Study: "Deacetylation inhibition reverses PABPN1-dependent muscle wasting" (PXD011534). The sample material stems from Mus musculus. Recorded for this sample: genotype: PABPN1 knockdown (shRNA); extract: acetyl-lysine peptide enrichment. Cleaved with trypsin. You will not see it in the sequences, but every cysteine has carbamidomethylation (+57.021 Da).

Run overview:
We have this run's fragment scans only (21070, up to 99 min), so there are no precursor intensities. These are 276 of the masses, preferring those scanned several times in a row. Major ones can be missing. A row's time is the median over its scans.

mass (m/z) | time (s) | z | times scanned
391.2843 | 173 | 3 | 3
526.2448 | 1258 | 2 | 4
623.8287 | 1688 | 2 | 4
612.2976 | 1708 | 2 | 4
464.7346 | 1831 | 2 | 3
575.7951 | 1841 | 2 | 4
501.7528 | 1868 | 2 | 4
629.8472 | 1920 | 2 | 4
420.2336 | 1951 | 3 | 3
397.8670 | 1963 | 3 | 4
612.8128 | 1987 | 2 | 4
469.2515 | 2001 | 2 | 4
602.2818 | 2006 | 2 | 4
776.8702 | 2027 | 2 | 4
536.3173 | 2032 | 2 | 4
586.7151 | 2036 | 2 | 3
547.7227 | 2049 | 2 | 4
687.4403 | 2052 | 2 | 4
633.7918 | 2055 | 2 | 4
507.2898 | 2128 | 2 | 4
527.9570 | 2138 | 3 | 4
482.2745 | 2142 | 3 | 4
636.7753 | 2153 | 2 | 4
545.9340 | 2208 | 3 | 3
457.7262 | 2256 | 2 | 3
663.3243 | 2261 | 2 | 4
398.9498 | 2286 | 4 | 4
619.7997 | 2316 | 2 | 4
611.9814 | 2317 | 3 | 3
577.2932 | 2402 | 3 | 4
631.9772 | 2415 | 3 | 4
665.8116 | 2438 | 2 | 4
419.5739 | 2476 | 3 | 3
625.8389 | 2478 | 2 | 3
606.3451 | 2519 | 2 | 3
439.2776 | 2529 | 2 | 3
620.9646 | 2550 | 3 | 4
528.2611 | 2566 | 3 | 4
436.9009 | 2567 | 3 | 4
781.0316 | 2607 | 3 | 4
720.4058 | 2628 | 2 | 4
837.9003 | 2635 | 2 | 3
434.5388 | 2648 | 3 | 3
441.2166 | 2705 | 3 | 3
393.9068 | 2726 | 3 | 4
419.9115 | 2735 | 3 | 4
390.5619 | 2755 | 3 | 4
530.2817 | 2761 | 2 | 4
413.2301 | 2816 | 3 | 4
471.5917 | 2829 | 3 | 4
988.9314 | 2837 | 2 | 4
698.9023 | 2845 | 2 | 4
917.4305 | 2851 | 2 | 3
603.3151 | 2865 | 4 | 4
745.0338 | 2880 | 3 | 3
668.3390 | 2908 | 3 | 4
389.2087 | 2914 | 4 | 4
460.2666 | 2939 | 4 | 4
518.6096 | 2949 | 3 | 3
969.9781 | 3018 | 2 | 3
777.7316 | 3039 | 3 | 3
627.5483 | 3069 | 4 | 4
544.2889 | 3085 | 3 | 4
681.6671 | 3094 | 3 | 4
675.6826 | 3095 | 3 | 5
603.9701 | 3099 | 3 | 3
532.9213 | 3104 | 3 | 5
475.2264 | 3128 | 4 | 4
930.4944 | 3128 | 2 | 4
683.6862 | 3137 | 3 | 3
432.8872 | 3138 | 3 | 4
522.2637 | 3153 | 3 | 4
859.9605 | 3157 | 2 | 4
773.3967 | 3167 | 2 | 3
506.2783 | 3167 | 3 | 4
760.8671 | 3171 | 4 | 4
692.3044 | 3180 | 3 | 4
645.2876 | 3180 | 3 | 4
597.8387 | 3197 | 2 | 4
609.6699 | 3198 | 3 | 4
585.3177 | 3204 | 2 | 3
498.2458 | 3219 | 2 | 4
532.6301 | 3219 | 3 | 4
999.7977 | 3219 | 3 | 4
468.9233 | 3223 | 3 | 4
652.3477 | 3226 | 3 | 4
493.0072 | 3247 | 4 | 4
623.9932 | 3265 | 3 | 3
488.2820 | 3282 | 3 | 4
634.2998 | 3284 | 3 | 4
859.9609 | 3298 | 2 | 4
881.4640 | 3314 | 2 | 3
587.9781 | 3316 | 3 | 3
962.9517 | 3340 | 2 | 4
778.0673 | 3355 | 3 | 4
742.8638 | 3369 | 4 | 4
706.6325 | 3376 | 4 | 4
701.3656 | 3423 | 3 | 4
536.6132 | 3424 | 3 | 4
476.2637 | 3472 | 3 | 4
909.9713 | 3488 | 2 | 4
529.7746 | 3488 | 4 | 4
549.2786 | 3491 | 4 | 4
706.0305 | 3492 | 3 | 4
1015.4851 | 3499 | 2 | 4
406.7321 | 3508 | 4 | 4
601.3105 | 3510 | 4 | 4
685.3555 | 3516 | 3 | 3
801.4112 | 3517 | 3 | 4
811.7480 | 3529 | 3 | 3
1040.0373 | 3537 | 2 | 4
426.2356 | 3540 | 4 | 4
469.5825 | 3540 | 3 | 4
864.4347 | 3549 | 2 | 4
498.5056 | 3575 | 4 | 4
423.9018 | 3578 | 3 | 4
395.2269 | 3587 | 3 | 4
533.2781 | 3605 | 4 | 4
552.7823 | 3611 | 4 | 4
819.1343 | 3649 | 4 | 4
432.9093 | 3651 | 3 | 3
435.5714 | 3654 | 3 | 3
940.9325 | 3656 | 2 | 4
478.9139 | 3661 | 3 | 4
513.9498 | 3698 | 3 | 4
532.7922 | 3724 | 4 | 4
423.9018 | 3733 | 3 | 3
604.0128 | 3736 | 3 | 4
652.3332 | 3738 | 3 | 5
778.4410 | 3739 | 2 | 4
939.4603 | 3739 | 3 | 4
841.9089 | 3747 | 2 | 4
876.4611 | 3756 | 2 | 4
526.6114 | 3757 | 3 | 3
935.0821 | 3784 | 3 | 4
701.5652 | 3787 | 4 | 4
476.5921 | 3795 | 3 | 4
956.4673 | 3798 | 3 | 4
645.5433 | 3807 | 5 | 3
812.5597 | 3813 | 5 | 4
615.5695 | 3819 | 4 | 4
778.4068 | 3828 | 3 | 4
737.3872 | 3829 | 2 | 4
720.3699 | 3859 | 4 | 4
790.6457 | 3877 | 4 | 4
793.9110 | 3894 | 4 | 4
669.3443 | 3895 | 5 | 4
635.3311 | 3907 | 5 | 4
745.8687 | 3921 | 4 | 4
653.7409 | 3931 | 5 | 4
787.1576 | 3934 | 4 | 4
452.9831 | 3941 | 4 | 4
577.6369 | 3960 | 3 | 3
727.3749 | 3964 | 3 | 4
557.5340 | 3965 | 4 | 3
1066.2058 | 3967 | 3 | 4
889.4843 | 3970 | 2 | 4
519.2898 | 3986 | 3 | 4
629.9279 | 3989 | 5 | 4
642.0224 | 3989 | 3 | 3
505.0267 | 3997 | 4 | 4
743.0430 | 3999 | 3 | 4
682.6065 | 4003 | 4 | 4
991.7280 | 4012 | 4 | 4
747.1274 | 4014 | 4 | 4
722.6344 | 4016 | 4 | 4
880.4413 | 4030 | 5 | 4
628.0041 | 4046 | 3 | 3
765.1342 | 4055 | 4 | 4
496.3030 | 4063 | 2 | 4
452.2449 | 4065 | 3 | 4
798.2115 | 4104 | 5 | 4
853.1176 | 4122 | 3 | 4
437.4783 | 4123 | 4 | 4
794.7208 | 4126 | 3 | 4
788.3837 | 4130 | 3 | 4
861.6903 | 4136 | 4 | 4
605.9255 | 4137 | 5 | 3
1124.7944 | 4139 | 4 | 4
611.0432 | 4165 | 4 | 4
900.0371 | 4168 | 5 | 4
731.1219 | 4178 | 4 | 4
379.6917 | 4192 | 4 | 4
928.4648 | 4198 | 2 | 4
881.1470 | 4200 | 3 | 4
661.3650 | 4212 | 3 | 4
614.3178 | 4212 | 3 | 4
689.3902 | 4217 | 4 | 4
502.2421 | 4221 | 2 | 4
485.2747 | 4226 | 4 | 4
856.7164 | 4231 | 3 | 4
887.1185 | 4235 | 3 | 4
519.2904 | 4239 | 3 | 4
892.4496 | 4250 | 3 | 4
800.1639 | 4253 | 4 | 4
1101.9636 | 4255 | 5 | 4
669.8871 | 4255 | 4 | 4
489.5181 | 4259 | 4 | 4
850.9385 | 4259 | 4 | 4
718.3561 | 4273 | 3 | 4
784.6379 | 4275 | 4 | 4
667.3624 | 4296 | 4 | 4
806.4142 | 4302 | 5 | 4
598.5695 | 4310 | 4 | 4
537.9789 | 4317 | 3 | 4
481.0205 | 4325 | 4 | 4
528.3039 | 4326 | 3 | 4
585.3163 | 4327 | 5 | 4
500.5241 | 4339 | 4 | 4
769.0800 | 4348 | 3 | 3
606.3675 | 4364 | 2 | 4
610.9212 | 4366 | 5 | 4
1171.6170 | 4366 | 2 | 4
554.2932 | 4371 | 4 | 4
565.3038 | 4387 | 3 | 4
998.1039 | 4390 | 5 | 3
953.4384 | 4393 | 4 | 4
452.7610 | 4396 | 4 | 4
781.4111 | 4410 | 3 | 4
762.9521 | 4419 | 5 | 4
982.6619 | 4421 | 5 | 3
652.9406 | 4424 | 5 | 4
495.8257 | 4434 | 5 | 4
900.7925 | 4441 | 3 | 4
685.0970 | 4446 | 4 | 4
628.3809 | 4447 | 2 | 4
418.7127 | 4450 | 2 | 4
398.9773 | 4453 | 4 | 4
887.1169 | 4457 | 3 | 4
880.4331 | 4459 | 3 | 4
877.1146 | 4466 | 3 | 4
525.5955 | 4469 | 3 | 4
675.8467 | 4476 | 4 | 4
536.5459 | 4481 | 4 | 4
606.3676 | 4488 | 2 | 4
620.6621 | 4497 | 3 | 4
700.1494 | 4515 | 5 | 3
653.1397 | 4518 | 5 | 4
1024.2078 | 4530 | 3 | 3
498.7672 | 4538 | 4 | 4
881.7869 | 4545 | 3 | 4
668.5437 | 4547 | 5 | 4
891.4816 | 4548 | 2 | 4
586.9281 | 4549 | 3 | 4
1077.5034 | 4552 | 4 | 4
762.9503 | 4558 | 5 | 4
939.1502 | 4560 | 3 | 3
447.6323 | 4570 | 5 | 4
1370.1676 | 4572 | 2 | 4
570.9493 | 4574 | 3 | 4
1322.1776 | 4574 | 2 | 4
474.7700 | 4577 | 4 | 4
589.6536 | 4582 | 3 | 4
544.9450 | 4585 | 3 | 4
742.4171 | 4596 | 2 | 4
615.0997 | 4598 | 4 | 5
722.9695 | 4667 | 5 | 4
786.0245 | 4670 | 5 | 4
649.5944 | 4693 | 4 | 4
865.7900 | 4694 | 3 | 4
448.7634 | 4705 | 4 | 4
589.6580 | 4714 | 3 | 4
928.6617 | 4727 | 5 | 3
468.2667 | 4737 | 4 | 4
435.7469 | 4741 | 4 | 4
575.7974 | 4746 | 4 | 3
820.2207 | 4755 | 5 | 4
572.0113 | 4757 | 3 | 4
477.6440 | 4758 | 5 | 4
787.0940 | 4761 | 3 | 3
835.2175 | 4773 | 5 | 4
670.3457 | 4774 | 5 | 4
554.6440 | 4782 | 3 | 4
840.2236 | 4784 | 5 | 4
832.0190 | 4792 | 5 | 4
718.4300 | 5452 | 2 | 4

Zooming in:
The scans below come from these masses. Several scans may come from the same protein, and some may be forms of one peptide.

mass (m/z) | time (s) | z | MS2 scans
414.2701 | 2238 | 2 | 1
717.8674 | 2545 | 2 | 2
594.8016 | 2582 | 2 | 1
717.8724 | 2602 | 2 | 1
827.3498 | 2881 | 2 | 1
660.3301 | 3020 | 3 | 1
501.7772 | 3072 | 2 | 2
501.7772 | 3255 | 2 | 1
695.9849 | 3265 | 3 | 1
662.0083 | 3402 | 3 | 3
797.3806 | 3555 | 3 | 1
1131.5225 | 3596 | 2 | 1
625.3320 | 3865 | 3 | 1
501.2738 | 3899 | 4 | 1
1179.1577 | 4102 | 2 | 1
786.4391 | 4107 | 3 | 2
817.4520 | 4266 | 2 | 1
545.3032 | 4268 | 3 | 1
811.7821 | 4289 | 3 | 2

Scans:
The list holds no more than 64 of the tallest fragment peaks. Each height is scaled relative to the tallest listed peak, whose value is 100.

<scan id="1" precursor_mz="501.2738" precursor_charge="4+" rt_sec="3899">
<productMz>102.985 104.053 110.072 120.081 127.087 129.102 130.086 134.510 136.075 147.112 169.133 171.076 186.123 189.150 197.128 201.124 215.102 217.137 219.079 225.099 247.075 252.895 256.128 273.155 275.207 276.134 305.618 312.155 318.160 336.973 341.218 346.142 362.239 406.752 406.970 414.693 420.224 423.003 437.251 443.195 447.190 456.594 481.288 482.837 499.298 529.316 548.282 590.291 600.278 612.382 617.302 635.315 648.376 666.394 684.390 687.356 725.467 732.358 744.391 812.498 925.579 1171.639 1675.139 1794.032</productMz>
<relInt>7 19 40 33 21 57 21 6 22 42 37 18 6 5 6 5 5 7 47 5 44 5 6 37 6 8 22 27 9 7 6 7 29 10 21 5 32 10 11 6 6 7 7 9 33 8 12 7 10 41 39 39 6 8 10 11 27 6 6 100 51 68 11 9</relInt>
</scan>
Assignment: TK[Carbamyl]FQSPVDMLSILHSKK
Match probability: 70%
Other contenders: [Carbamyl]-TKFQSPVDMLSILHSKK, probability 20%
The fragments leave the site open.
Fragment ions for the first candidate:
m/z 104.053: immonium M
m/z 110.072: immonium H
m/z 120.081: immonium F
m/z 129.102: y1-H2O
m/z 130.086: y1-NH3
m/z 147.112: y1
m/z 169.133: internal PV-CO
m/z 197.128: internal PV
m/z 201.124: internal LS
m/z 215.102: internal VD
m/z 219.079: internal DM-CO
m/z 225.099: internal HS
m/z 247.075: internal DM
m/z 256.128: b2-NH3
m/z 273.155: b2
m/z 275.207: y2
m/z 276.134: internal FQ
m/z 312.155: internal PVD
m/z 318.160: b5 2+
m/z 346.142: internal VDM
m/z 362.239: y3
m/z 406.752: y7 2+
m/z 420.224: b3
m/z 443.195: internal PVDM
m/z 447.190: internal DMLS
m/z 456.594: y12 3+
m/z 481.288: y4-H2O
m/z 499.298: y4
m/z 548.282: b4
m/z 612.382: y5
m/z 617.302: b5-H2O
m/z 635.315: b5
m/z 684.390: y12 2+
m/z 725.467: y6
m/z 812.498: y7
m/z 925.579: y8
m/z 1171.639: y10

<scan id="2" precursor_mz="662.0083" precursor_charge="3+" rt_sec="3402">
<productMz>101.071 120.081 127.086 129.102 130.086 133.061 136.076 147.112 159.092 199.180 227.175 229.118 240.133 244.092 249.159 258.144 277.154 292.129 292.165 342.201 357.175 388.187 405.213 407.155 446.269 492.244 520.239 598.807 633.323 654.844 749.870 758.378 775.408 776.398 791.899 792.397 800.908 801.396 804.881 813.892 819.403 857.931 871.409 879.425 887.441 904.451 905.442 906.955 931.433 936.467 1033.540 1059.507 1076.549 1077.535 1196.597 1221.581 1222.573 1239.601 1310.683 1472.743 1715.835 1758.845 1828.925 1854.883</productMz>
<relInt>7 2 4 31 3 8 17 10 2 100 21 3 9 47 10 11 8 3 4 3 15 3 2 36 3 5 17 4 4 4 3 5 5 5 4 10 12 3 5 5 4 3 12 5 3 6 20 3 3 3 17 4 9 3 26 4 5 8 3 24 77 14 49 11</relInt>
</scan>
Assignment: ILDQYLYK[Acetyl]EGWEKQ[Deamidated]K
Match probability: 65%
Other contenders: ILDQYLYK[Acetyl]EGWEKQK selected as M+1, probability 15%
The extra dalton could be deamidation or an isotope peak.
Fragment ions for the first candidate:
m/z 101.071: immonium Q
m/z 129.102: y1-H2O
m/z 130.086: y1-NH3
m/z 136.076: immonium Y
m/z 147.112: y1
m/z 159.092: immonium W
m/z 199.180: a2
m/z 227.175: b2
m/z 258.144: y4-H2O 2+
m/z 342.201: b3
m/z 357.175: internal LDQ
m/z 405.213: internal QYL
m/z 407.155: internal DQY
m/z 520.239: internal LDQY
m/z 633.323: b5
m/z 758.378: y6-H2O
m/z 776.398: y6
m/z 879.425: y13 2+
m/z 905.442: y7
m/z 1221.581: y9-NH3

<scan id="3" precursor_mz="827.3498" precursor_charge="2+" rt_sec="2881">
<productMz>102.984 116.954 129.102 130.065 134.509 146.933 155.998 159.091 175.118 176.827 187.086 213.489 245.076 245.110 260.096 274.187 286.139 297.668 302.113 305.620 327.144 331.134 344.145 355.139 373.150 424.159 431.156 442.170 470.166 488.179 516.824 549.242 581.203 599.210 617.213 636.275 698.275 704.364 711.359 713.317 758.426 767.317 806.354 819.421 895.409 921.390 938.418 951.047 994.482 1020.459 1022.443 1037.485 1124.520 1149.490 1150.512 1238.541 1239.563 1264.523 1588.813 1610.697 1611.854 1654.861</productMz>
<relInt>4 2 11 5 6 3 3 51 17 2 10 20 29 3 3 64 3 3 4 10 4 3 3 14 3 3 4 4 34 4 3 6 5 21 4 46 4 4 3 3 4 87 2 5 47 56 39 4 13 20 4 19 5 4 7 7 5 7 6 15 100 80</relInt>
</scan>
Assignment: EGWDEVK[Acetyl]MSCDVR selected as M+1
Match probability: 99%
Fragment ions:
m/z 159.091: immonium W
m/z 175.118: y1
m/z 274.187: y2
m/z 344.145: internal DEV
m/z 355.139: b3-H2O
m/z 373.150: b3
m/z 431.156: internal WDE
m/z 470.166: b4-H2O
m/z 488.179: b4
m/z 549.242: y4
m/z 599.210: b5-H2O
m/z 617.213: b5
m/z 636.275: y5
m/z 698.275: b6-H2O
m/z 767.317: y6

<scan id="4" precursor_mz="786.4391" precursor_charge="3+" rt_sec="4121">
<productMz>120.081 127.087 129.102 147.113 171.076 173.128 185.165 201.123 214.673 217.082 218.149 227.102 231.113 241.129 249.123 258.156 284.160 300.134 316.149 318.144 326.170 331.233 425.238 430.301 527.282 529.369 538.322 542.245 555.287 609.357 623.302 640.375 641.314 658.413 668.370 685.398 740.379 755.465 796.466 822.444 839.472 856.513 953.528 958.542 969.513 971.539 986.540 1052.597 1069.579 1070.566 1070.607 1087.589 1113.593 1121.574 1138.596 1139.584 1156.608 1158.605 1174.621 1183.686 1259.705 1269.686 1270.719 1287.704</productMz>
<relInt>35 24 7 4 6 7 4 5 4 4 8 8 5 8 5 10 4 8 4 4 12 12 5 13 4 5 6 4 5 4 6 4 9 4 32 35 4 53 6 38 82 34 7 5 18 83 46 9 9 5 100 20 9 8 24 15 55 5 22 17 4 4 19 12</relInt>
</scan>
Assignment: TRPEALK[Carbamyl]FTSIVDTPEVVLAK
Match probability: 90%
Fragment ions:
m/z 120.081: immonium F
m/z 129.102: y1-H2O
m/z 147.113: y1
m/z 201.123: y2-NH3
m/z 217.082: internal DT
m/z 218.149: y2
m/z 227.102: internal PE
m/z 231.113: internal FT-H2O
m/z 241.129: b2-NH3
m/z 249.123: internal FT
m/z 258.156: b2
m/z 316.149: internal VDT
m/z 326.170: internal PEV
m/z 331.233: y3
m/z 425.238: internal PEVV
m/z 430.301: y4
m/z 529.369: y5
m/z 538.322: internal PEVVL
m/z 555.287: b5
m/z 609.357: internal PEVVLA
m/z 640.375: a6
m/z 658.413: y6
m/z 668.370: b6
m/z 755.465: y7
m/z 822.444: b7-NH3
m/z 839.472: b7
m/z 856.513: y8
m/z 953.528: y9-H2O
m/z 958.542: a8
m/z 969.513: b8-NH3
m/z 971.539: y9
m/z 986.540: b8
m/z 1052.597: y10-H2O
m/z 1069.579: b9-H2O
m/z 1070.607: y10
m/z 1087.589: b9
m/z 1156.608: b10-H2O
m/z 1174.621: b10
m/z 1183.686: y11
m/z 1259.705: a11
m/z 1269.686: b11-H2O
m/z 1270.719: y12
m/z 1287.704: b11

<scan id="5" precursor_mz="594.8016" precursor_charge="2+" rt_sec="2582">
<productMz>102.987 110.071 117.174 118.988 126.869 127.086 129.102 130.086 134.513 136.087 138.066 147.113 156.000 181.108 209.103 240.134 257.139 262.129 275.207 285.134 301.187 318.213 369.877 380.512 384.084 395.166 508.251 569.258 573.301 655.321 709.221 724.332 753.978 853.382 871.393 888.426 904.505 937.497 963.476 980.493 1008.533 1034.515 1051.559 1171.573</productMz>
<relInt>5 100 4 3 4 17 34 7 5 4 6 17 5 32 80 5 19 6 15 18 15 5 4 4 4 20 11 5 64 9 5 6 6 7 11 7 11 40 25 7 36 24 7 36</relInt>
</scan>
Assignment: HAADIFSEK[Carbamyl]K
Match probability: 90%
Fragment ions:
m/z 110.071: immonium H
m/z 129.102: y1-H2O
m/z 130.086: y1-NH3
m/z 147.113: y1
m/z 181.108: a2
m/z 209.103: b2
m/z 262.129: b3-H2O
m/z 301.187: y2-NH3
m/z 318.213: y2
m/z 395.166: b4
m/z 508.251: b5
m/z 655.321: b6
m/z 853.382: b8-H2O
m/z 871.393: b8
m/z 963.476: y8-NH3
m/z 1034.515: y9-NH3

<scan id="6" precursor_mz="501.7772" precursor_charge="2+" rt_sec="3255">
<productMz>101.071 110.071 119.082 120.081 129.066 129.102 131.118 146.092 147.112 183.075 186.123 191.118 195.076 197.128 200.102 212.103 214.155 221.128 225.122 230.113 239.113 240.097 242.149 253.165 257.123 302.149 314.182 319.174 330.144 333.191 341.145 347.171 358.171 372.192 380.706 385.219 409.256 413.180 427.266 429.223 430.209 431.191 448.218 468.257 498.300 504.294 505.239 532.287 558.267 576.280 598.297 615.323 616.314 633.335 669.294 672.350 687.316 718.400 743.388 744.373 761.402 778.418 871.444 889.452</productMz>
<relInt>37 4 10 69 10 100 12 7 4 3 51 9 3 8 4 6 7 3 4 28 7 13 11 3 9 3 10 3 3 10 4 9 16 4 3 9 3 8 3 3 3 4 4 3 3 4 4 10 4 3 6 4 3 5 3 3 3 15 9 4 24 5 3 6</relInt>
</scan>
Assignment: LQWAK[Carbamyl]WK
Match probability: 40%
Fragment ions:
m/z 101.071: immonium Q
m/z 129.102: y1-H2O
m/z 147.112: y1
m/z 214.155: a2
m/z 225.122: b2-NH3
m/z 242.149: b2
m/z 333.191: y2
m/z 504.294: y3
m/z 744.373: y5-NH3
m/z 761.402: y5
m/z 889.452: y6

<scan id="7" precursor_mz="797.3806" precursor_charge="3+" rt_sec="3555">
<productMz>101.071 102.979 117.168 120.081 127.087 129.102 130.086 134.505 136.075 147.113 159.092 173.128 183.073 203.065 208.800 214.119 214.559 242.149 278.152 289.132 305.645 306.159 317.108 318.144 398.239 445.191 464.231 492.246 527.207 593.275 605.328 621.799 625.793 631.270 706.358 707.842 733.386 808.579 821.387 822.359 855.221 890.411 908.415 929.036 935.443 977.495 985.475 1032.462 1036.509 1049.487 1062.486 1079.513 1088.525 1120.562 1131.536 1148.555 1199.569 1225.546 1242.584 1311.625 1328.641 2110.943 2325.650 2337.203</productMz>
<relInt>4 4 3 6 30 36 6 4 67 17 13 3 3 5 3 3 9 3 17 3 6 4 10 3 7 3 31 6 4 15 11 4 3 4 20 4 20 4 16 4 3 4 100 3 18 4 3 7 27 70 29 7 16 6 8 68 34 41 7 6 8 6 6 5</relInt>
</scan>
Assignment: KAYELQSDNVYK[Carbamyl]SDLEWMK
Match probability: 90%
Fragment ions:
m/z 101.071: immonium Q
m/z 129.102: y1-H2O
m/z 130.086: y1-NH3
m/z 136.075: immonium Y
m/z 147.113: y1
m/z 159.092: immonium W
m/z 203.065: internal SD
m/z 214.119: internal NV
m/z 242.149: internal LQ
m/z 278.152: y2
m/z 317.108: internal SDN
m/z 445.191: internal SDLE
m/z 464.231: y3
m/z 492.246: b4
m/z 593.275: y4
m/z 605.328: b5
m/z 621.799: y9 2+
m/z 706.358: y5
m/z 733.386: b6
m/z 821.387: y6
m/z 890.411: y7-H2O
m/z 908.415: y7
m/z 935.443: b8
m/z 1032.462: b9-NH3
m/z 1049.487: b9
m/z 1062.486: y8-NH3
m/z 1079.513: y8
m/z 1120.562: a10
m/z 1148.555: b10
m/z 1225.546: y9-NH3
m/z 1242.584: y9
m/z 1311.625: b11

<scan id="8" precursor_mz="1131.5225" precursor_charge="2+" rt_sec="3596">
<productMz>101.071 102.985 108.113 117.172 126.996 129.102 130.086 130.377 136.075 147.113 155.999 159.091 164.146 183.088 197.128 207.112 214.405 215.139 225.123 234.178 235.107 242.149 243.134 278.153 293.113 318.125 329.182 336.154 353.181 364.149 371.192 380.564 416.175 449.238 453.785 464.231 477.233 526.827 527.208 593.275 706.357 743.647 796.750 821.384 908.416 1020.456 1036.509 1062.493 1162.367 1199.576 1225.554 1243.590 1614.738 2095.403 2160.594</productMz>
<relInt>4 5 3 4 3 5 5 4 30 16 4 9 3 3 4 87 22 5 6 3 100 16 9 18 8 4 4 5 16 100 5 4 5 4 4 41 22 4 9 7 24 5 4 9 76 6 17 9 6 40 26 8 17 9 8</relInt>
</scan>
Assignment: AYELQSDNVYK[Acetyl]SDLEWMK selected as M+1
Match probability: 99%
Fragment ions:
m/z 101.071: immonium Q
m/z 129.102: y1-H2O
m/z 130.086: y1-NH3
m/z 136.075: immonium Y
m/z 147.113: y1
m/z 159.091: immonium W
m/z 207.112: a2
m/z 215.139: internal EL-CO
m/z 225.123: internal EL-H2O
m/z 235.107: b2
m/z 242.149: internal LQ
m/z 243.134: internal EL
m/z 278.153: y2
m/z 293.113: internal YE
m/z 318.125: internal WM
m/z 329.182: internal LQS
m/z 336.154: a3
m/z 353.181: internal ELQ-H2O
m/z 364.149: b3
m/z 371.192: internal ELQ
m/z 416.175: internal SDNV
m/z 449.238: a4
m/z 464.231: y3
m/z 477.233: b4
m/z 593.275: y4
m/z 706.357: y5
m/z 821.384: y6
m/z 908.416: y7
m/z 1020.456: b9

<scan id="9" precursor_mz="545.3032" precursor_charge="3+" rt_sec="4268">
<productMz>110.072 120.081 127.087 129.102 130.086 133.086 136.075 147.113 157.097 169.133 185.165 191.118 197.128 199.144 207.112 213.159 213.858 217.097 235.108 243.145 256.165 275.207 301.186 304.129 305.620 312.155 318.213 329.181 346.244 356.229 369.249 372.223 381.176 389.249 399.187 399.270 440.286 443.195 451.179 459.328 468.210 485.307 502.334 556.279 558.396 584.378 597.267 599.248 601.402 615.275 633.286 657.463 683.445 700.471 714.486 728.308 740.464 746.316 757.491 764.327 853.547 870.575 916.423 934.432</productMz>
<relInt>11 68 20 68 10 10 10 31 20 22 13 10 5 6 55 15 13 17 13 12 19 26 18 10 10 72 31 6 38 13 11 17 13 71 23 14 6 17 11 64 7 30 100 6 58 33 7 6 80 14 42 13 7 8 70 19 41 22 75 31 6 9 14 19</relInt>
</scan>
Assignment: FSSPVDMLGVVLAK[Carbamyl]K
Match probability: 90%
Fragment ions:
m/z 120.081: immonium F
m/z 129.102: y1-H2O
m/z 130.086: y1-NH3
m/z 147.113: y1
m/z 157.097: internal GV
m/z 169.133: internal PV-CO
m/z 185.165: internal VL-CO
m/z 197.128: internal PV
m/z 199.144: internal VV
m/z 207.112: a2
m/z 213.159: internal VL
m/z 217.097: b2-H2O
m/z 235.108: b2
m/z 243.145: internal AK[Carbamyl]
m/z 256.165: internal GVV
m/z 301.186: y2-NH3
m/z 304.129: b3-H2O
m/z 312.155: internal PVD
m/z 318.213: y2
m/z 356.229: internal LAK[Carbamyl]
m/z 369.249: internal LGVV
m/z 372.223: y3-NH3
m/z 389.249: y3
m/z 399.187: internal SPVD
m/z 443.195: internal PVDM
m/z 485.307: y4-NH3
m/z 502.334: y4
m/z 556.279: internal PVDML
m/z 584.378: y5-NH3
m/z 601.402: y5
m/z 615.275: b6-H2O
m/z 633.286: b6
m/z 683.445: y6-NH3
m/z 700.471: y6
m/z 740.464: y7-NH3
m/z 746.316: b7-H2O
m/z 757.491: y7
m/z 764.327: b7
m/z 853.547: y8-NH3
m/z 870.575: y8
m/z 916.423: b9-H2O
m/z 934.432: b9

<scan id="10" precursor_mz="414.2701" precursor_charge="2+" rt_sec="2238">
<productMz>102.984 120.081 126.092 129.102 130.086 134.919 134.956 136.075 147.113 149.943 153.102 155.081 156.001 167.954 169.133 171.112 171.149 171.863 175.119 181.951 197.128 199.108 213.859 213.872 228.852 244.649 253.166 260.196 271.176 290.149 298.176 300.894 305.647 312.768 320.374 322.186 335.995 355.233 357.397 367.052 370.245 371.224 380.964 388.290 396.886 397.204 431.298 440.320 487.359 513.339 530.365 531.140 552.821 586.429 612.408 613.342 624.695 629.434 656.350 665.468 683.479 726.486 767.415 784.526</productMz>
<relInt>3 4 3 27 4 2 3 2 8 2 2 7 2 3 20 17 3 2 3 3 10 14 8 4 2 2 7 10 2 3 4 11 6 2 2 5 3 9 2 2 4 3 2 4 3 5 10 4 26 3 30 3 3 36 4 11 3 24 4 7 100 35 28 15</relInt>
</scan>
Assignment: TPVVK[Carbamyl]LK
Match probability: 90%
Fragment ions:
m/z 129.102: y1-H2O
m/z 130.086: y1-NH3
m/z 147.113: y1
m/z 171.112: a2
m/z 199.108: b2
m/z 260.196: y2
m/z 298.176: b3
m/z 355.233: y6-NH3 2+
m/z 370.245: internal VVK[Carbamyl]
m/z 431.298: y3
m/z 513.339: y4-NH3
m/z 530.365: y4
m/z 612.408: y5-NH3
m/z 629.434: y5
m/z 726.486: y6

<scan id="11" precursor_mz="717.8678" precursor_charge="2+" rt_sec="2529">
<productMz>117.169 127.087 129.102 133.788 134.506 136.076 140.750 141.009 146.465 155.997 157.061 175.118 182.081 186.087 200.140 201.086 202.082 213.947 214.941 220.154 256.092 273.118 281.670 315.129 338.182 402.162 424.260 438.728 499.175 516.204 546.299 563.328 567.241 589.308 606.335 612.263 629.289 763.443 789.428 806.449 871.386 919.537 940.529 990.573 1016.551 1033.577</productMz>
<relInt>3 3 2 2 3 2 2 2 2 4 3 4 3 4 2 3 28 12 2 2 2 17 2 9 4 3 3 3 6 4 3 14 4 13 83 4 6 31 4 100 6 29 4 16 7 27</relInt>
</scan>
Assignment: SNAENISIPK[Carbamyl]YR
Match probability: 90%
Fragment ions:
m/z 136.076: immonium Y
m/z 175.118: y1
m/z 186.087: internal NA
m/z 201.086: internal AE
m/z 202.082: b2
m/z 256.092: b3-NH3
m/z 273.118: b3
m/z 315.129: internal NAE
m/z 338.182: y2
m/z 402.162: b4
m/z 499.175: b5-NH3
m/z 516.204: b5
m/z 589.308: y4-NH3
m/z 606.335: y4
m/z 612.263: b6-NH3
m/z 629.289: b6
m/z 789.428: y6-NH3
m/z 806.449: y6
m/z 919.537: y7
m/z 1016.551: y8-NH3
m/z 1033.577: y8

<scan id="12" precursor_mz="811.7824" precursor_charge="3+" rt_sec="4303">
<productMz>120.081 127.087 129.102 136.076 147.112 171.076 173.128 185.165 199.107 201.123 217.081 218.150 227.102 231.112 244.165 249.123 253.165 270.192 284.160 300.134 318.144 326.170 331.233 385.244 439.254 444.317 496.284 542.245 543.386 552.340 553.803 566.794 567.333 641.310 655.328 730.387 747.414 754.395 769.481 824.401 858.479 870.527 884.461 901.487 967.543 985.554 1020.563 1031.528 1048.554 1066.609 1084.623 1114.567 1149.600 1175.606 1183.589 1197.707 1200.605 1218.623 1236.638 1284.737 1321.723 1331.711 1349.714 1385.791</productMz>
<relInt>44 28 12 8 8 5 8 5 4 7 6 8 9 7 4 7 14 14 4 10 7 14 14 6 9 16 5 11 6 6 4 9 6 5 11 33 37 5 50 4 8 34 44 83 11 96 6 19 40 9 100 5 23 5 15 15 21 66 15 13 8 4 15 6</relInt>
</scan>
Assignment: IRPEAYK[Carbamyl]FTSIVDTPEVILAK
Match probability: 90%
Fragment ions:
m/z 120.081: immonium F
m/z 127.087: b2-NH3 2+
m/z 129.102: y1-H2O
m/z 136.076: immonium Y
m/z 147.112: y1
m/z 199.107: internal TP
m/z 201.123: y2-NH3
m/z 217.081: internal DT
m/z 218.150: y2
m/z 227.102: internal PE
m/z 231.112: internal FT-H2O
m/z 249.123: internal FT
m/z 253.165: b2-NH3
m/z 270.192: b2
m/z 326.170: internal PEV
m/z 331.233: y3
m/z 385.244: y7 2+
m/z 439.254: internal PEVI
m/z 444.317: y4
m/z 496.284: b4
m/z 543.386: y5
m/z 552.340: internal PEVIL
m/z 566.794: b9-NH3 2+
m/z 730.387: b6
m/z 769.481: y7
m/z 870.527: y8
m/z 884.461: b7-NH3
m/z 901.487: b7
m/z 967.543: y9-H2O
m/z 985.554: y9
m/z 1020.563: a8
m/z 1031.528: b8-NH3
m/z 1048.554: b8
m/z 1066.609: y10-H2O
m/z 1084.623: y10
m/z 1149.600: b9
m/z 1197.707: y11
m/z 1218.623: b10-H2O
m/z 1236.638: b10
m/z 1284.737: y12
m/z 1321.723: a11
m/z 1331.711: b11-H2O
m/z 1349.714: b11
m/z 1385.791: y13

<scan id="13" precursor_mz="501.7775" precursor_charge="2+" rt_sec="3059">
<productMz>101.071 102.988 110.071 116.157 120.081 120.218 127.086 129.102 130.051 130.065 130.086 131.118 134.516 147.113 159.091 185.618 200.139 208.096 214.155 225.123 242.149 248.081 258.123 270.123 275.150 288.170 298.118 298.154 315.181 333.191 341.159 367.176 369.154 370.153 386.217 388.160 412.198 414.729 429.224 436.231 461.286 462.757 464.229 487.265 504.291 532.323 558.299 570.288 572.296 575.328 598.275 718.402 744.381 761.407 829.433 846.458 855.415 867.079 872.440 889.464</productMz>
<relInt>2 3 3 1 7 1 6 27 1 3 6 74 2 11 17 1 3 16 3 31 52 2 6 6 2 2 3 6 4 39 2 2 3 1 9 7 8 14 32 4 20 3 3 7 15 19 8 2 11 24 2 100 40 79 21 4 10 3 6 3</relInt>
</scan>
Assignment: LQWAK[Carbamyl]WK
Match probability: 90%
Fragment ions:
m/z 101.071: immonium Q
m/z 129.102: y1-H2O
m/z 130.086: y1-NH3
m/z 147.113: y1
m/z 159.091: immonium W
m/z 214.155: a2
m/z 225.123: b2-NH3
m/z 242.149: b2
m/z 258.123: internal WA
m/z 288.170: y4 2+
m/z 315.181: y2-H2O
m/z 333.191: y2
m/z 429.224: internal WAK[Carbamyl]
m/z 487.265: y3-NH3
m/z 504.291: y3
m/z 558.299: y4-NH3
m/z 575.328: y4
m/z 744.381: y5-NH3
m/z 761.407: y5
m/z 872.440: y6-NH3
m/z 889.464: y6

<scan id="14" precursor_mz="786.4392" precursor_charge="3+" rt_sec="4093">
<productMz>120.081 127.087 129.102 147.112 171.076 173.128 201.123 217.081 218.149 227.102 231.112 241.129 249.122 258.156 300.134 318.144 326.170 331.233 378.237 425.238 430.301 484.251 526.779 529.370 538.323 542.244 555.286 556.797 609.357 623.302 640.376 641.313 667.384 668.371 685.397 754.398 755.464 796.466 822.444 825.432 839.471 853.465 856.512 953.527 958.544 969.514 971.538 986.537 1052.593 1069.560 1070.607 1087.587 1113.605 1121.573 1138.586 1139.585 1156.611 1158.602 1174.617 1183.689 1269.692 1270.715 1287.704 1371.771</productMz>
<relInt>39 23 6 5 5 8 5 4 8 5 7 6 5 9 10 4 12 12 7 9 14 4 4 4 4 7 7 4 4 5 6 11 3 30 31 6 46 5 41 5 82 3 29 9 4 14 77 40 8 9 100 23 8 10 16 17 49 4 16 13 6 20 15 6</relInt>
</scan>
Same precursor as scan 4 and at about the same time. Recurring here: scan 4's y4, y5, y7, y8, y9, y10, y11 and y12.
Assignment: TRPEALK[Carbamyl]FTSIVDTPEVVLAK
Match probability: 90%
Fragment ions:
m/z 120.081: immonium F
m/z 129.102: y1-H2O
m/z 147.112: y1
m/z 201.123: y2-NH3
m/z 217.081: internal DT
m/z 218.149: y2
m/z 227.102: internal PE
m/z 231.112: internal FT-H2O
m/z 241.129: b2-NH3
m/z 249.122: internal FT
m/z 258.156: b2
m/z 326.170: internal PEV
m/z 331.233: y3
m/z 378.237: y7 2+
m/z 425.238: internal PEVV
m/z 430.301: y4
m/z 484.251: b4
m/z 529.370: y5
m/z 538.323: internal PEVVL
m/z 555.286: b5
m/z 609.357: internal PEVVLA
m/z 640.376: a6
m/z 668.371: b6
m/z 755.464: y7
m/z 822.444: b7-NH3
m/z 839.471: b7
m/z 856.512: y8
m/z 953.527: y9-H2O
m/z 958.544: a8
m/z 969.514: b8-NH3
m/z 971.538: y9
m/z 986.537: b8
m/z 1052.593: y10-H2O
m/z 1070.607: y10
m/z 1087.587: b9
m/z 1156.611: b10-H2O
m/z 1174.617: b10
m/z 1183.689: y11
m/z 1269.692: b11-H2O
m/z 1270.715: y12
m/z 1287.704: b11
m/z 1371.771: y13

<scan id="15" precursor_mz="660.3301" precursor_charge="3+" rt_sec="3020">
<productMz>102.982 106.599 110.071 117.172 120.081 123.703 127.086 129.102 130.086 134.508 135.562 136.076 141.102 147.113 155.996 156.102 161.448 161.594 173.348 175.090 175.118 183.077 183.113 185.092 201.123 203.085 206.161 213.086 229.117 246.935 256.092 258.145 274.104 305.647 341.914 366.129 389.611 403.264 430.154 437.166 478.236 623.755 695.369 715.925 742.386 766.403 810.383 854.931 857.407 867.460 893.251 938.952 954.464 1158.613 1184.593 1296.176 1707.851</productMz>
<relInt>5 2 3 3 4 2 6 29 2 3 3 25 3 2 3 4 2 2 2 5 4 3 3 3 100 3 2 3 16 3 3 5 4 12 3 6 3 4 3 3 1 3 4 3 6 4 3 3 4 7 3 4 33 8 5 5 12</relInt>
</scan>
Assignment: DIASDYLYK[Acetyl]TAYEKQK selected as M+1
Match probability: 90%
Fragment ions:
m/z 129.102: y1-H2O
m/z 130.086: y1-NH3
m/z 136.076: immonium Y
m/z 147.113: y1
m/z 201.123: a2
m/z 229.117: b2
m/z 256.092: internal ASD-H2O
m/z 258.145: y2-NH3
m/z 274.104: internal ASD
m/z 366.129: internal SDY
m/z 403.264: y3
m/z 437.166: internal ASDY
m/z 695.369: y5
m/z 766.403: y6
m/z 867.460: y7

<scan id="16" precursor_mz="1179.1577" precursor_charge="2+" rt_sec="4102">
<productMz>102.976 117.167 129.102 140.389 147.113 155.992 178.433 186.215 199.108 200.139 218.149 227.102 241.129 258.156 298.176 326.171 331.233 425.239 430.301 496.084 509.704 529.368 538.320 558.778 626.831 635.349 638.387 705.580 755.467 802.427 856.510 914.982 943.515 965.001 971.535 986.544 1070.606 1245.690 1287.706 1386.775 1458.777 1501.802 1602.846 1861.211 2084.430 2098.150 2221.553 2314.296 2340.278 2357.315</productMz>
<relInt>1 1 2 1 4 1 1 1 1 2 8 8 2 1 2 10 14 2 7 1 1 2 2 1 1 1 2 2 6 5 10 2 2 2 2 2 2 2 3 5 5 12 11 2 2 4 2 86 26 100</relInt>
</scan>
Same neutral mass as scan 14, in a different charge state and at about the same time. Shared peaks include that scan's y2, y3, y4, y5, y7, y8, y9 and y10.
Assignment: TRPEALK[Carbamyl]FTSIVDTPEVVLAK
Match probability: 80%
Fragment ions:
m/z 129.102: y1-H2O
m/z 147.113: y1
m/z 200.139: y2-H2O
m/z 218.149: y2
m/z 241.129: b2-NH3
m/z 258.156: b2
m/z 326.171: internal PEV
m/z 331.233: y3
m/z 425.239: internal PEVV
m/z 430.301: y4
m/z 529.368: y5
m/z 538.320: internal PEVVL
m/z 635.349: b11-H2O 2+
m/z 755.467: y7
m/z 856.510: y8
m/z 914.982: b16 2+
m/z 971.535: y9
m/z 986.544: b8
m/z 1070.606: y10
m/z 1287.706: b11
m/z 1386.775: b12
m/z 1501.802: b13
m/z 1602.846: b14
m/z 2357.315: prec

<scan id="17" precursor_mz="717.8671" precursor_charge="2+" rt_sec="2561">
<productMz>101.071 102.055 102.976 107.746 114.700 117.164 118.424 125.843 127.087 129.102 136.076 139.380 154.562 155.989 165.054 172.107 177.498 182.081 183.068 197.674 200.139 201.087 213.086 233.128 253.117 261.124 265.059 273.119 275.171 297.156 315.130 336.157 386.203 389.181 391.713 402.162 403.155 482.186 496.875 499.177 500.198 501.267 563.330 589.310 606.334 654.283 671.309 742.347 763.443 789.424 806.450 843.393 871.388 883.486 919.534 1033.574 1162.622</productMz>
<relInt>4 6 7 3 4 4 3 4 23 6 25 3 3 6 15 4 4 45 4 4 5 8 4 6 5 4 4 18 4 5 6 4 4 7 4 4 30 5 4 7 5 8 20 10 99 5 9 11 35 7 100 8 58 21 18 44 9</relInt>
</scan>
Assignment: SNAENISIPK[Carbamyl]YR
Match probability: 40%
Fragment ions:
m/z 102.055: immonium E
m/z 136.076: immonium Y
m/z 201.087: internal AE
m/z 273.119: b3
m/z 315.130: internal NAE
m/z 402.162: b4
m/z 499.177: b5-NH3
m/z 589.310: y4-NH3
m/z 606.334: y4
m/z 789.424: y6-NH3
m/z 806.450: y6
m/z 919.534: y7
m/z 1033.574: y8
m/z 1162.622: y9

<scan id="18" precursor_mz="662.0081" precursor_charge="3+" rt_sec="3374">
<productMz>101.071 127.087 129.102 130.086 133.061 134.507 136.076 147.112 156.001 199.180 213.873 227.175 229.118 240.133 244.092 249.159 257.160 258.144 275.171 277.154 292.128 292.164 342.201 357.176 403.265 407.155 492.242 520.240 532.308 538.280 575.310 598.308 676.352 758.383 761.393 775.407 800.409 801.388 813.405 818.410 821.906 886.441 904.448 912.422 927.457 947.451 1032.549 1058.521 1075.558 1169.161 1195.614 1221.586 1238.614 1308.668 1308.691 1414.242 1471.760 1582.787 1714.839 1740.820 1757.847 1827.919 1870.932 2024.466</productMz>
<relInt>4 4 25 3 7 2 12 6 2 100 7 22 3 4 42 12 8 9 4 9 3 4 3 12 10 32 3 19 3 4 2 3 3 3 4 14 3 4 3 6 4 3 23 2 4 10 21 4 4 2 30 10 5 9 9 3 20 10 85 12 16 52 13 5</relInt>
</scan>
Assignment: ILDQYLYK[Carbamyl]EGWEKQK
Match probability: 85%
Fragment ions:
m/z 101.071: immonium Q
m/z 129.102: y1-H2O
m/z 130.086: y1-NH3
m/z 136.076: immonium Y
m/z 147.112: y1
m/z 199.180: a2
m/z 227.175: b2
m/z 257.160: y2-H2O
m/z 258.144: y2-NH3
m/z 275.171: y2
m/z 342.201: b3
m/z 357.176: internal LDQ
m/z 403.265: y3
m/z 407.155: internal DQY
m/z 520.240: internal LDQY
m/z 532.308: y4
m/z 538.280: y8 2+
m/z 676.352: y10 2+
m/z 758.383: y6-NH3
m/z 775.407: y6
m/z 813.405: y12-NH3 2+
m/z 821.906: y12 2+
m/z 886.441: y7-H2O
m/z 904.448: y7
m/z 927.457: y14-NH3 2+
m/z 1058.521: y8-NH3
m/z 1075.558: y8
m/z 1221.586: y9-NH3
m/z 1238.614: y9
m/z 1740.820: y13-NH3
m/z 1757.847: y13
m/z 1870.932: y14

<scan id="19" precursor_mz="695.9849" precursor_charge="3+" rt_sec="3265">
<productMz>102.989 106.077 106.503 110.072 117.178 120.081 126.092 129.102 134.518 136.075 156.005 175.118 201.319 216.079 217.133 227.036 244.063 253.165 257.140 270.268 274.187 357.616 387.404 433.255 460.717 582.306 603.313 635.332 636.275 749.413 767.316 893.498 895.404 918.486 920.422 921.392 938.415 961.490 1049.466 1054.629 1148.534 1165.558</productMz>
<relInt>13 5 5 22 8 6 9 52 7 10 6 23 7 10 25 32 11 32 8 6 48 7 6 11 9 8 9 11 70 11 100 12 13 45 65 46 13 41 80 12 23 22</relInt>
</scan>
Assignment: LYREGWDEVK[Acetyl]MSCDVR selected as M+1
Match probability: 99%
Fragment ions:
m/z 126.092: immonium K(ac)-NH3
m/z 136.075: immonium Y
m/z 175.118: y1
m/z 217.133: b3 2+
m/z 274.187: y2
m/z 433.255: b3
m/z 460.717: b7 2+
m/z 636.275: y5
m/z 767.316: y6
m/z 920.422: b7
m/z 1049.466: b8
m/z 1148.534: b9

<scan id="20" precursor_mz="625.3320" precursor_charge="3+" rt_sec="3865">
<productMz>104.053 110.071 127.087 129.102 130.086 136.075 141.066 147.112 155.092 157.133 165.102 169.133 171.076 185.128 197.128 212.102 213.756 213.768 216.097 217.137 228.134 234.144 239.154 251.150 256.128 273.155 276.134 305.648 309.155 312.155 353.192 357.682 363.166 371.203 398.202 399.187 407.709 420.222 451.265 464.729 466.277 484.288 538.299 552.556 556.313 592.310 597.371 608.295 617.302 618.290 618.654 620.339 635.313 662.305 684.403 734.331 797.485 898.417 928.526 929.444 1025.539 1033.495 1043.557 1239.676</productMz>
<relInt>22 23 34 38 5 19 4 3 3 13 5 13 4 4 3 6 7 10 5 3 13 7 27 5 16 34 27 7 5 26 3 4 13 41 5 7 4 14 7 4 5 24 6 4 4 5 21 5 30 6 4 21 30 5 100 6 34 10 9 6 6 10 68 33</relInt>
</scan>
Assignment: TK[Carbamyl]FQSPVDMLSILHSK
Match probability: 85%
Other contenders: [Carbamyl]-TKFQSPVDMLSILHSK, probability 5%
The fragments leave the site open.
Fragment ions for the first candidate:
m/z 104.053: immonium M
m/z 110.071: immonium H
m/z 129.102: y1-H2O
m/z 130.086: y1-NH3
m/z 147.112: y1
m/z 169.133: internal PV-CO
m/z 197.128: internal PV
m/z 216.097: internal QS
m/z 234.144: y2
m/z 251.150: internal LH
m/z 256.128: b2-NH3
m/z 273.155: b2
m/z 276.134: internal FQ
m/z 309.155: b5-H2O 2+
m/z 312.155: internal PVD
m/z 353.192: y3-H2O
m/z 357.682: b6-H2O 2+
m/z 363.166: internal FQS
m/z 371.203: y3
m/z 399.187: internal SPVD
m/z 407.709: b7-NH3 2+
m/z 420.222: b3
m/z 451.265: internal SILH
m/z 464.729: b8-H2O 2+
m/z 466.277: y4-H2O
m/z 484.288: y4
m/z 597.371: y5
m/z 617.302: b5-H2O
m/z 618.290: b5-NH3
m/z 620.339: y11 2+
m/z 635.313: b5
m/z 684.403: y6
m/z 797.485: y7
m/z 928.526: y8
m/z 1025.539: y9-H2O
m/z 1043.557: y9
m/z 1239.676: y11

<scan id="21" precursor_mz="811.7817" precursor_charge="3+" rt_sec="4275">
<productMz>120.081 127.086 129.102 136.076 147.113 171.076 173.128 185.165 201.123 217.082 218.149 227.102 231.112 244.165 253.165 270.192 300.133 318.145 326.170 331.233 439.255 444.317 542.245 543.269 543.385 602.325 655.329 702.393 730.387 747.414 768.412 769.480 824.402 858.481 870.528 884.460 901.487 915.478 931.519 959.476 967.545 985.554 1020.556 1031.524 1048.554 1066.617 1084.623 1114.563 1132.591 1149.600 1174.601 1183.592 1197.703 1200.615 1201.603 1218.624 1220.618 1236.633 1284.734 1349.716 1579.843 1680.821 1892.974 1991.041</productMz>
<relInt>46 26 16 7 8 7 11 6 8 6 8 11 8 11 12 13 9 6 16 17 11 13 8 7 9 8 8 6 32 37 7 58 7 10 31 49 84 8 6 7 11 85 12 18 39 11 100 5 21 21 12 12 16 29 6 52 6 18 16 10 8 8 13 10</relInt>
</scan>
The same precursor as scan 12 and at about the same time. The peaks in common include scan 12's y4, y5, y7, y8, y9, y10, y11 and y12.
Assignment: IRPEAYK[Carbamyl]FTSIVDTPEVILAK
Match probability: 90%
Fragment ions:
m/z 120.081: immonium F
m/z 127.086: b2-NH3 2+
m/z 129.102: y1-H2O
m/z 136.076: immonium Y
m/z 147.113: y1
m/z 201.123: y2-NH3
m/z 217.082: internal DT
m/z 218.149: y2
m/z 227.102: internal PE
m/z 253.165: b2-NH3
m/z 270.192: b2
m/z 326.170: internal PEV
m/z 331.233: y3
m/z 439.255: internal PEVI
m/z 444.317: y4
m/z 543.385: y5
m/z 702.393: a6
m/z 730.387: b6
m/z 769.480: y7
m/z 870.528: y8
m/z 884.460: b7-NH3
m/z 901.487: b7
m/z 967.545: y9-H2O
m/z 985.554: y9
m/z 1020.556: a8
m/z 1031.524: b8-NH3
m/z 1048.554: b8
m/z 1066.617: y10-H2O
m/z 1084.623: y10
m/z 1149.600: b9
m/z 1197.703: y11
m/z 1218.624: b10-H2O
m/z 1236.633: b10
m/z 1284.734: y12
m/z 1349.716: b11

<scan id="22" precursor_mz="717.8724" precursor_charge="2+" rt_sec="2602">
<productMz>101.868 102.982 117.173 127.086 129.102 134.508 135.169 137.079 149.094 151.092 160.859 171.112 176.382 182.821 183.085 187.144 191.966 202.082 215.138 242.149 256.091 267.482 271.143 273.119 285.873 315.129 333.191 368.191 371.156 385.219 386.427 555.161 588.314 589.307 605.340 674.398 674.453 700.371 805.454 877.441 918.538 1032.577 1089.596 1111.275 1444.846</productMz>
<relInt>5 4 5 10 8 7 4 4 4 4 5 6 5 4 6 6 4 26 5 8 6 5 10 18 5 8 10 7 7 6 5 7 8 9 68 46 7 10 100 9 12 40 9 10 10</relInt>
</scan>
Assignment: SNAENISIPK[Acetyl]YR selected as M+1
Match probability: 99%
Fragment ions:
m/z 202.082: b2
m/z 256.091: b3-NH3
m/z 273.119: b3
m/z 315.129: internal NAE
m/z 588.314: y4-NH3
m/z 605.340: y4
m/z 805.454: y6
m/z 918.538: y7
m/z 1032.577: y8

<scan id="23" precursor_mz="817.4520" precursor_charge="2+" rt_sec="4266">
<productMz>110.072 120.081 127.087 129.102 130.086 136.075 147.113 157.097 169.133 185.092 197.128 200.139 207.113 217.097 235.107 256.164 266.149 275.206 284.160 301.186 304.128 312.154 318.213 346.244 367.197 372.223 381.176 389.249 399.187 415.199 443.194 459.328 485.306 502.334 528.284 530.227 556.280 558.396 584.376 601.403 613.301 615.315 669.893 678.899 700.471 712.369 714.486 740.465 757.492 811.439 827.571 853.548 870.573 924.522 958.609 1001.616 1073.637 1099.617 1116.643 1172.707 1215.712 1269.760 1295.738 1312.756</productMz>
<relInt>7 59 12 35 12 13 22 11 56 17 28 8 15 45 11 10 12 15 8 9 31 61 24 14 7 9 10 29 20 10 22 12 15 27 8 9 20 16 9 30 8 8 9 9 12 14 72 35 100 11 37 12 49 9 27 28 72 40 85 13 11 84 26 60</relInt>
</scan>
Same neutral mass as scan 9, in a different charge state and at about the same time. Shared peaks include that scan's y1, y2, y3, y4, y5, y6, y7 and y8.
Assignment: FSSPVDMLGVVLAK[Carbamyl]K
Match probability: 90%
Fragment ions:
m/z 120.081: immonium F
m/z 129.102: y1-H2O
m/z 130.086: y1-NH3
m/z 147.113: y1
m/z 157.097: internal GV
m/z 169.133: internal PV-CO
m/z 185.092: internal SP
m/z 197.128: internal PV
m/z 207.113: a2
m/z 217.097: b2-H2O
m/z 235.107: b2
m/z 256.164: internal GVV
m/z 266.149: internal SPV-H2O
m/z 284.160: internal SPV
m/z 301.186: y2-NH3
m/z 304.128: b3-H2O
m/z 312.154: internal PVD
m/z 318.213: y2
m/z 372.223: y3-NH3
m/z 389.249: y3
m/z 399.187: internal SPVD
m/z 443.194: internal PVDM
m/z 485.306: y4-NH3
m/z 502.334: y4
m/z 556.280: internal PVDML
m/z 584.376: y5-NH3
m/z 601.403: y5
m/z 613.301: internal PVDMLG
m/z 700.471: y6
m/z 740.465: y7-NH3
m/z 757.492: y7
m/z 853.548: y8-NH3
m/z 870.573: y8
m/z 1001.616: y9
m/z 1099.617: y10-NH3
m/z 1116.643: y10
m/z 1215.712: y11
m/z 1295.738: y12-NH3
m/z 1312.756: y12

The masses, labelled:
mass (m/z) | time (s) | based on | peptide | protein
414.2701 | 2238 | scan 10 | TPVVK[Carbamyl]LK | Neb
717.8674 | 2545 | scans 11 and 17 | SNAENISIPK[Carbamyl]YR | Neb
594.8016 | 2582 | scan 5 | HAADIFSEK[Carbamyl]K | Neb
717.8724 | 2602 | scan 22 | SNAENISIPK[Acetyl]YR selected as M+1 | Neb
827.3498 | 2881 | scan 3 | EGWDEVK[Acetyl]MSCDVR selected as M+1 | Neb
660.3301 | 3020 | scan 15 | DIASDYLYK[Acetyl]TAYEKQK selected as M+1 | Neb
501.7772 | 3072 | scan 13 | LQWAK[Carbamyl]WK | Neb
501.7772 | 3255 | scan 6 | LQWAK[Carbamyl]WK (only a guess) | Neb, if the peptide is right
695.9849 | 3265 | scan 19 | LYREGWDEVK[Acetyl]MSCDVR selected as M+1 | Neb
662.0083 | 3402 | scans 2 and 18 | ILDQYLYK[Carbamyl]EGWEKQK | Neb
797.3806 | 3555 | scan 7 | KAYELQSDNVYK[Carbamyl]SDLEWMK | Neb
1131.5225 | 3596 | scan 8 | AYELQSDNVYK[Acetyl]SDLEWMK selected as M+1 | Neb
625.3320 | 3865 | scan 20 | TK[Carbamyl]FQSPVDMLSILHSK (site uncertain) | Neb
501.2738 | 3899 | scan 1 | TK[Carbamyl]FQSPVDMLSILHSKK (site uncertain) | Neb
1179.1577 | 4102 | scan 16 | TRPEALK[Carbamyl]FTSIVDTPEVVLAK (uncertain) | Neb, if the peptide is right
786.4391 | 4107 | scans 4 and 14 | TRPEALK[Carbamyl]FTSIVDTPEVVLAK | Neb
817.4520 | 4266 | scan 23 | FSSPVDMLGVVLAK[Carbamyl]K | Neb
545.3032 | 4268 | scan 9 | FSSPVDMLGVVLAK[Carbamyl]K | Neb
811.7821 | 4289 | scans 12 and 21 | IRPEAYK[Carbamyl]FTSIVDTPEVILAK | Neb

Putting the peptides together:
- Scans 1, 3, 4, 5, 7, 8, 9, 10, 11, 12, 13, 14, 15, 18, 19, 20, 21, 22 and 23: 15 peptides of Nebulin (Neb, A0A571BF58). These scans cover residues 4053-4067, 4145-4165, 4341-4359, 4388-4408, 4483-4498, 4631-4637, 4652-4663, 4696-4711, 4772-4795, 4861-4870 and 4932-4946 of its 7523 residues. Scans 2, 6, 16 and 17 may belong here too.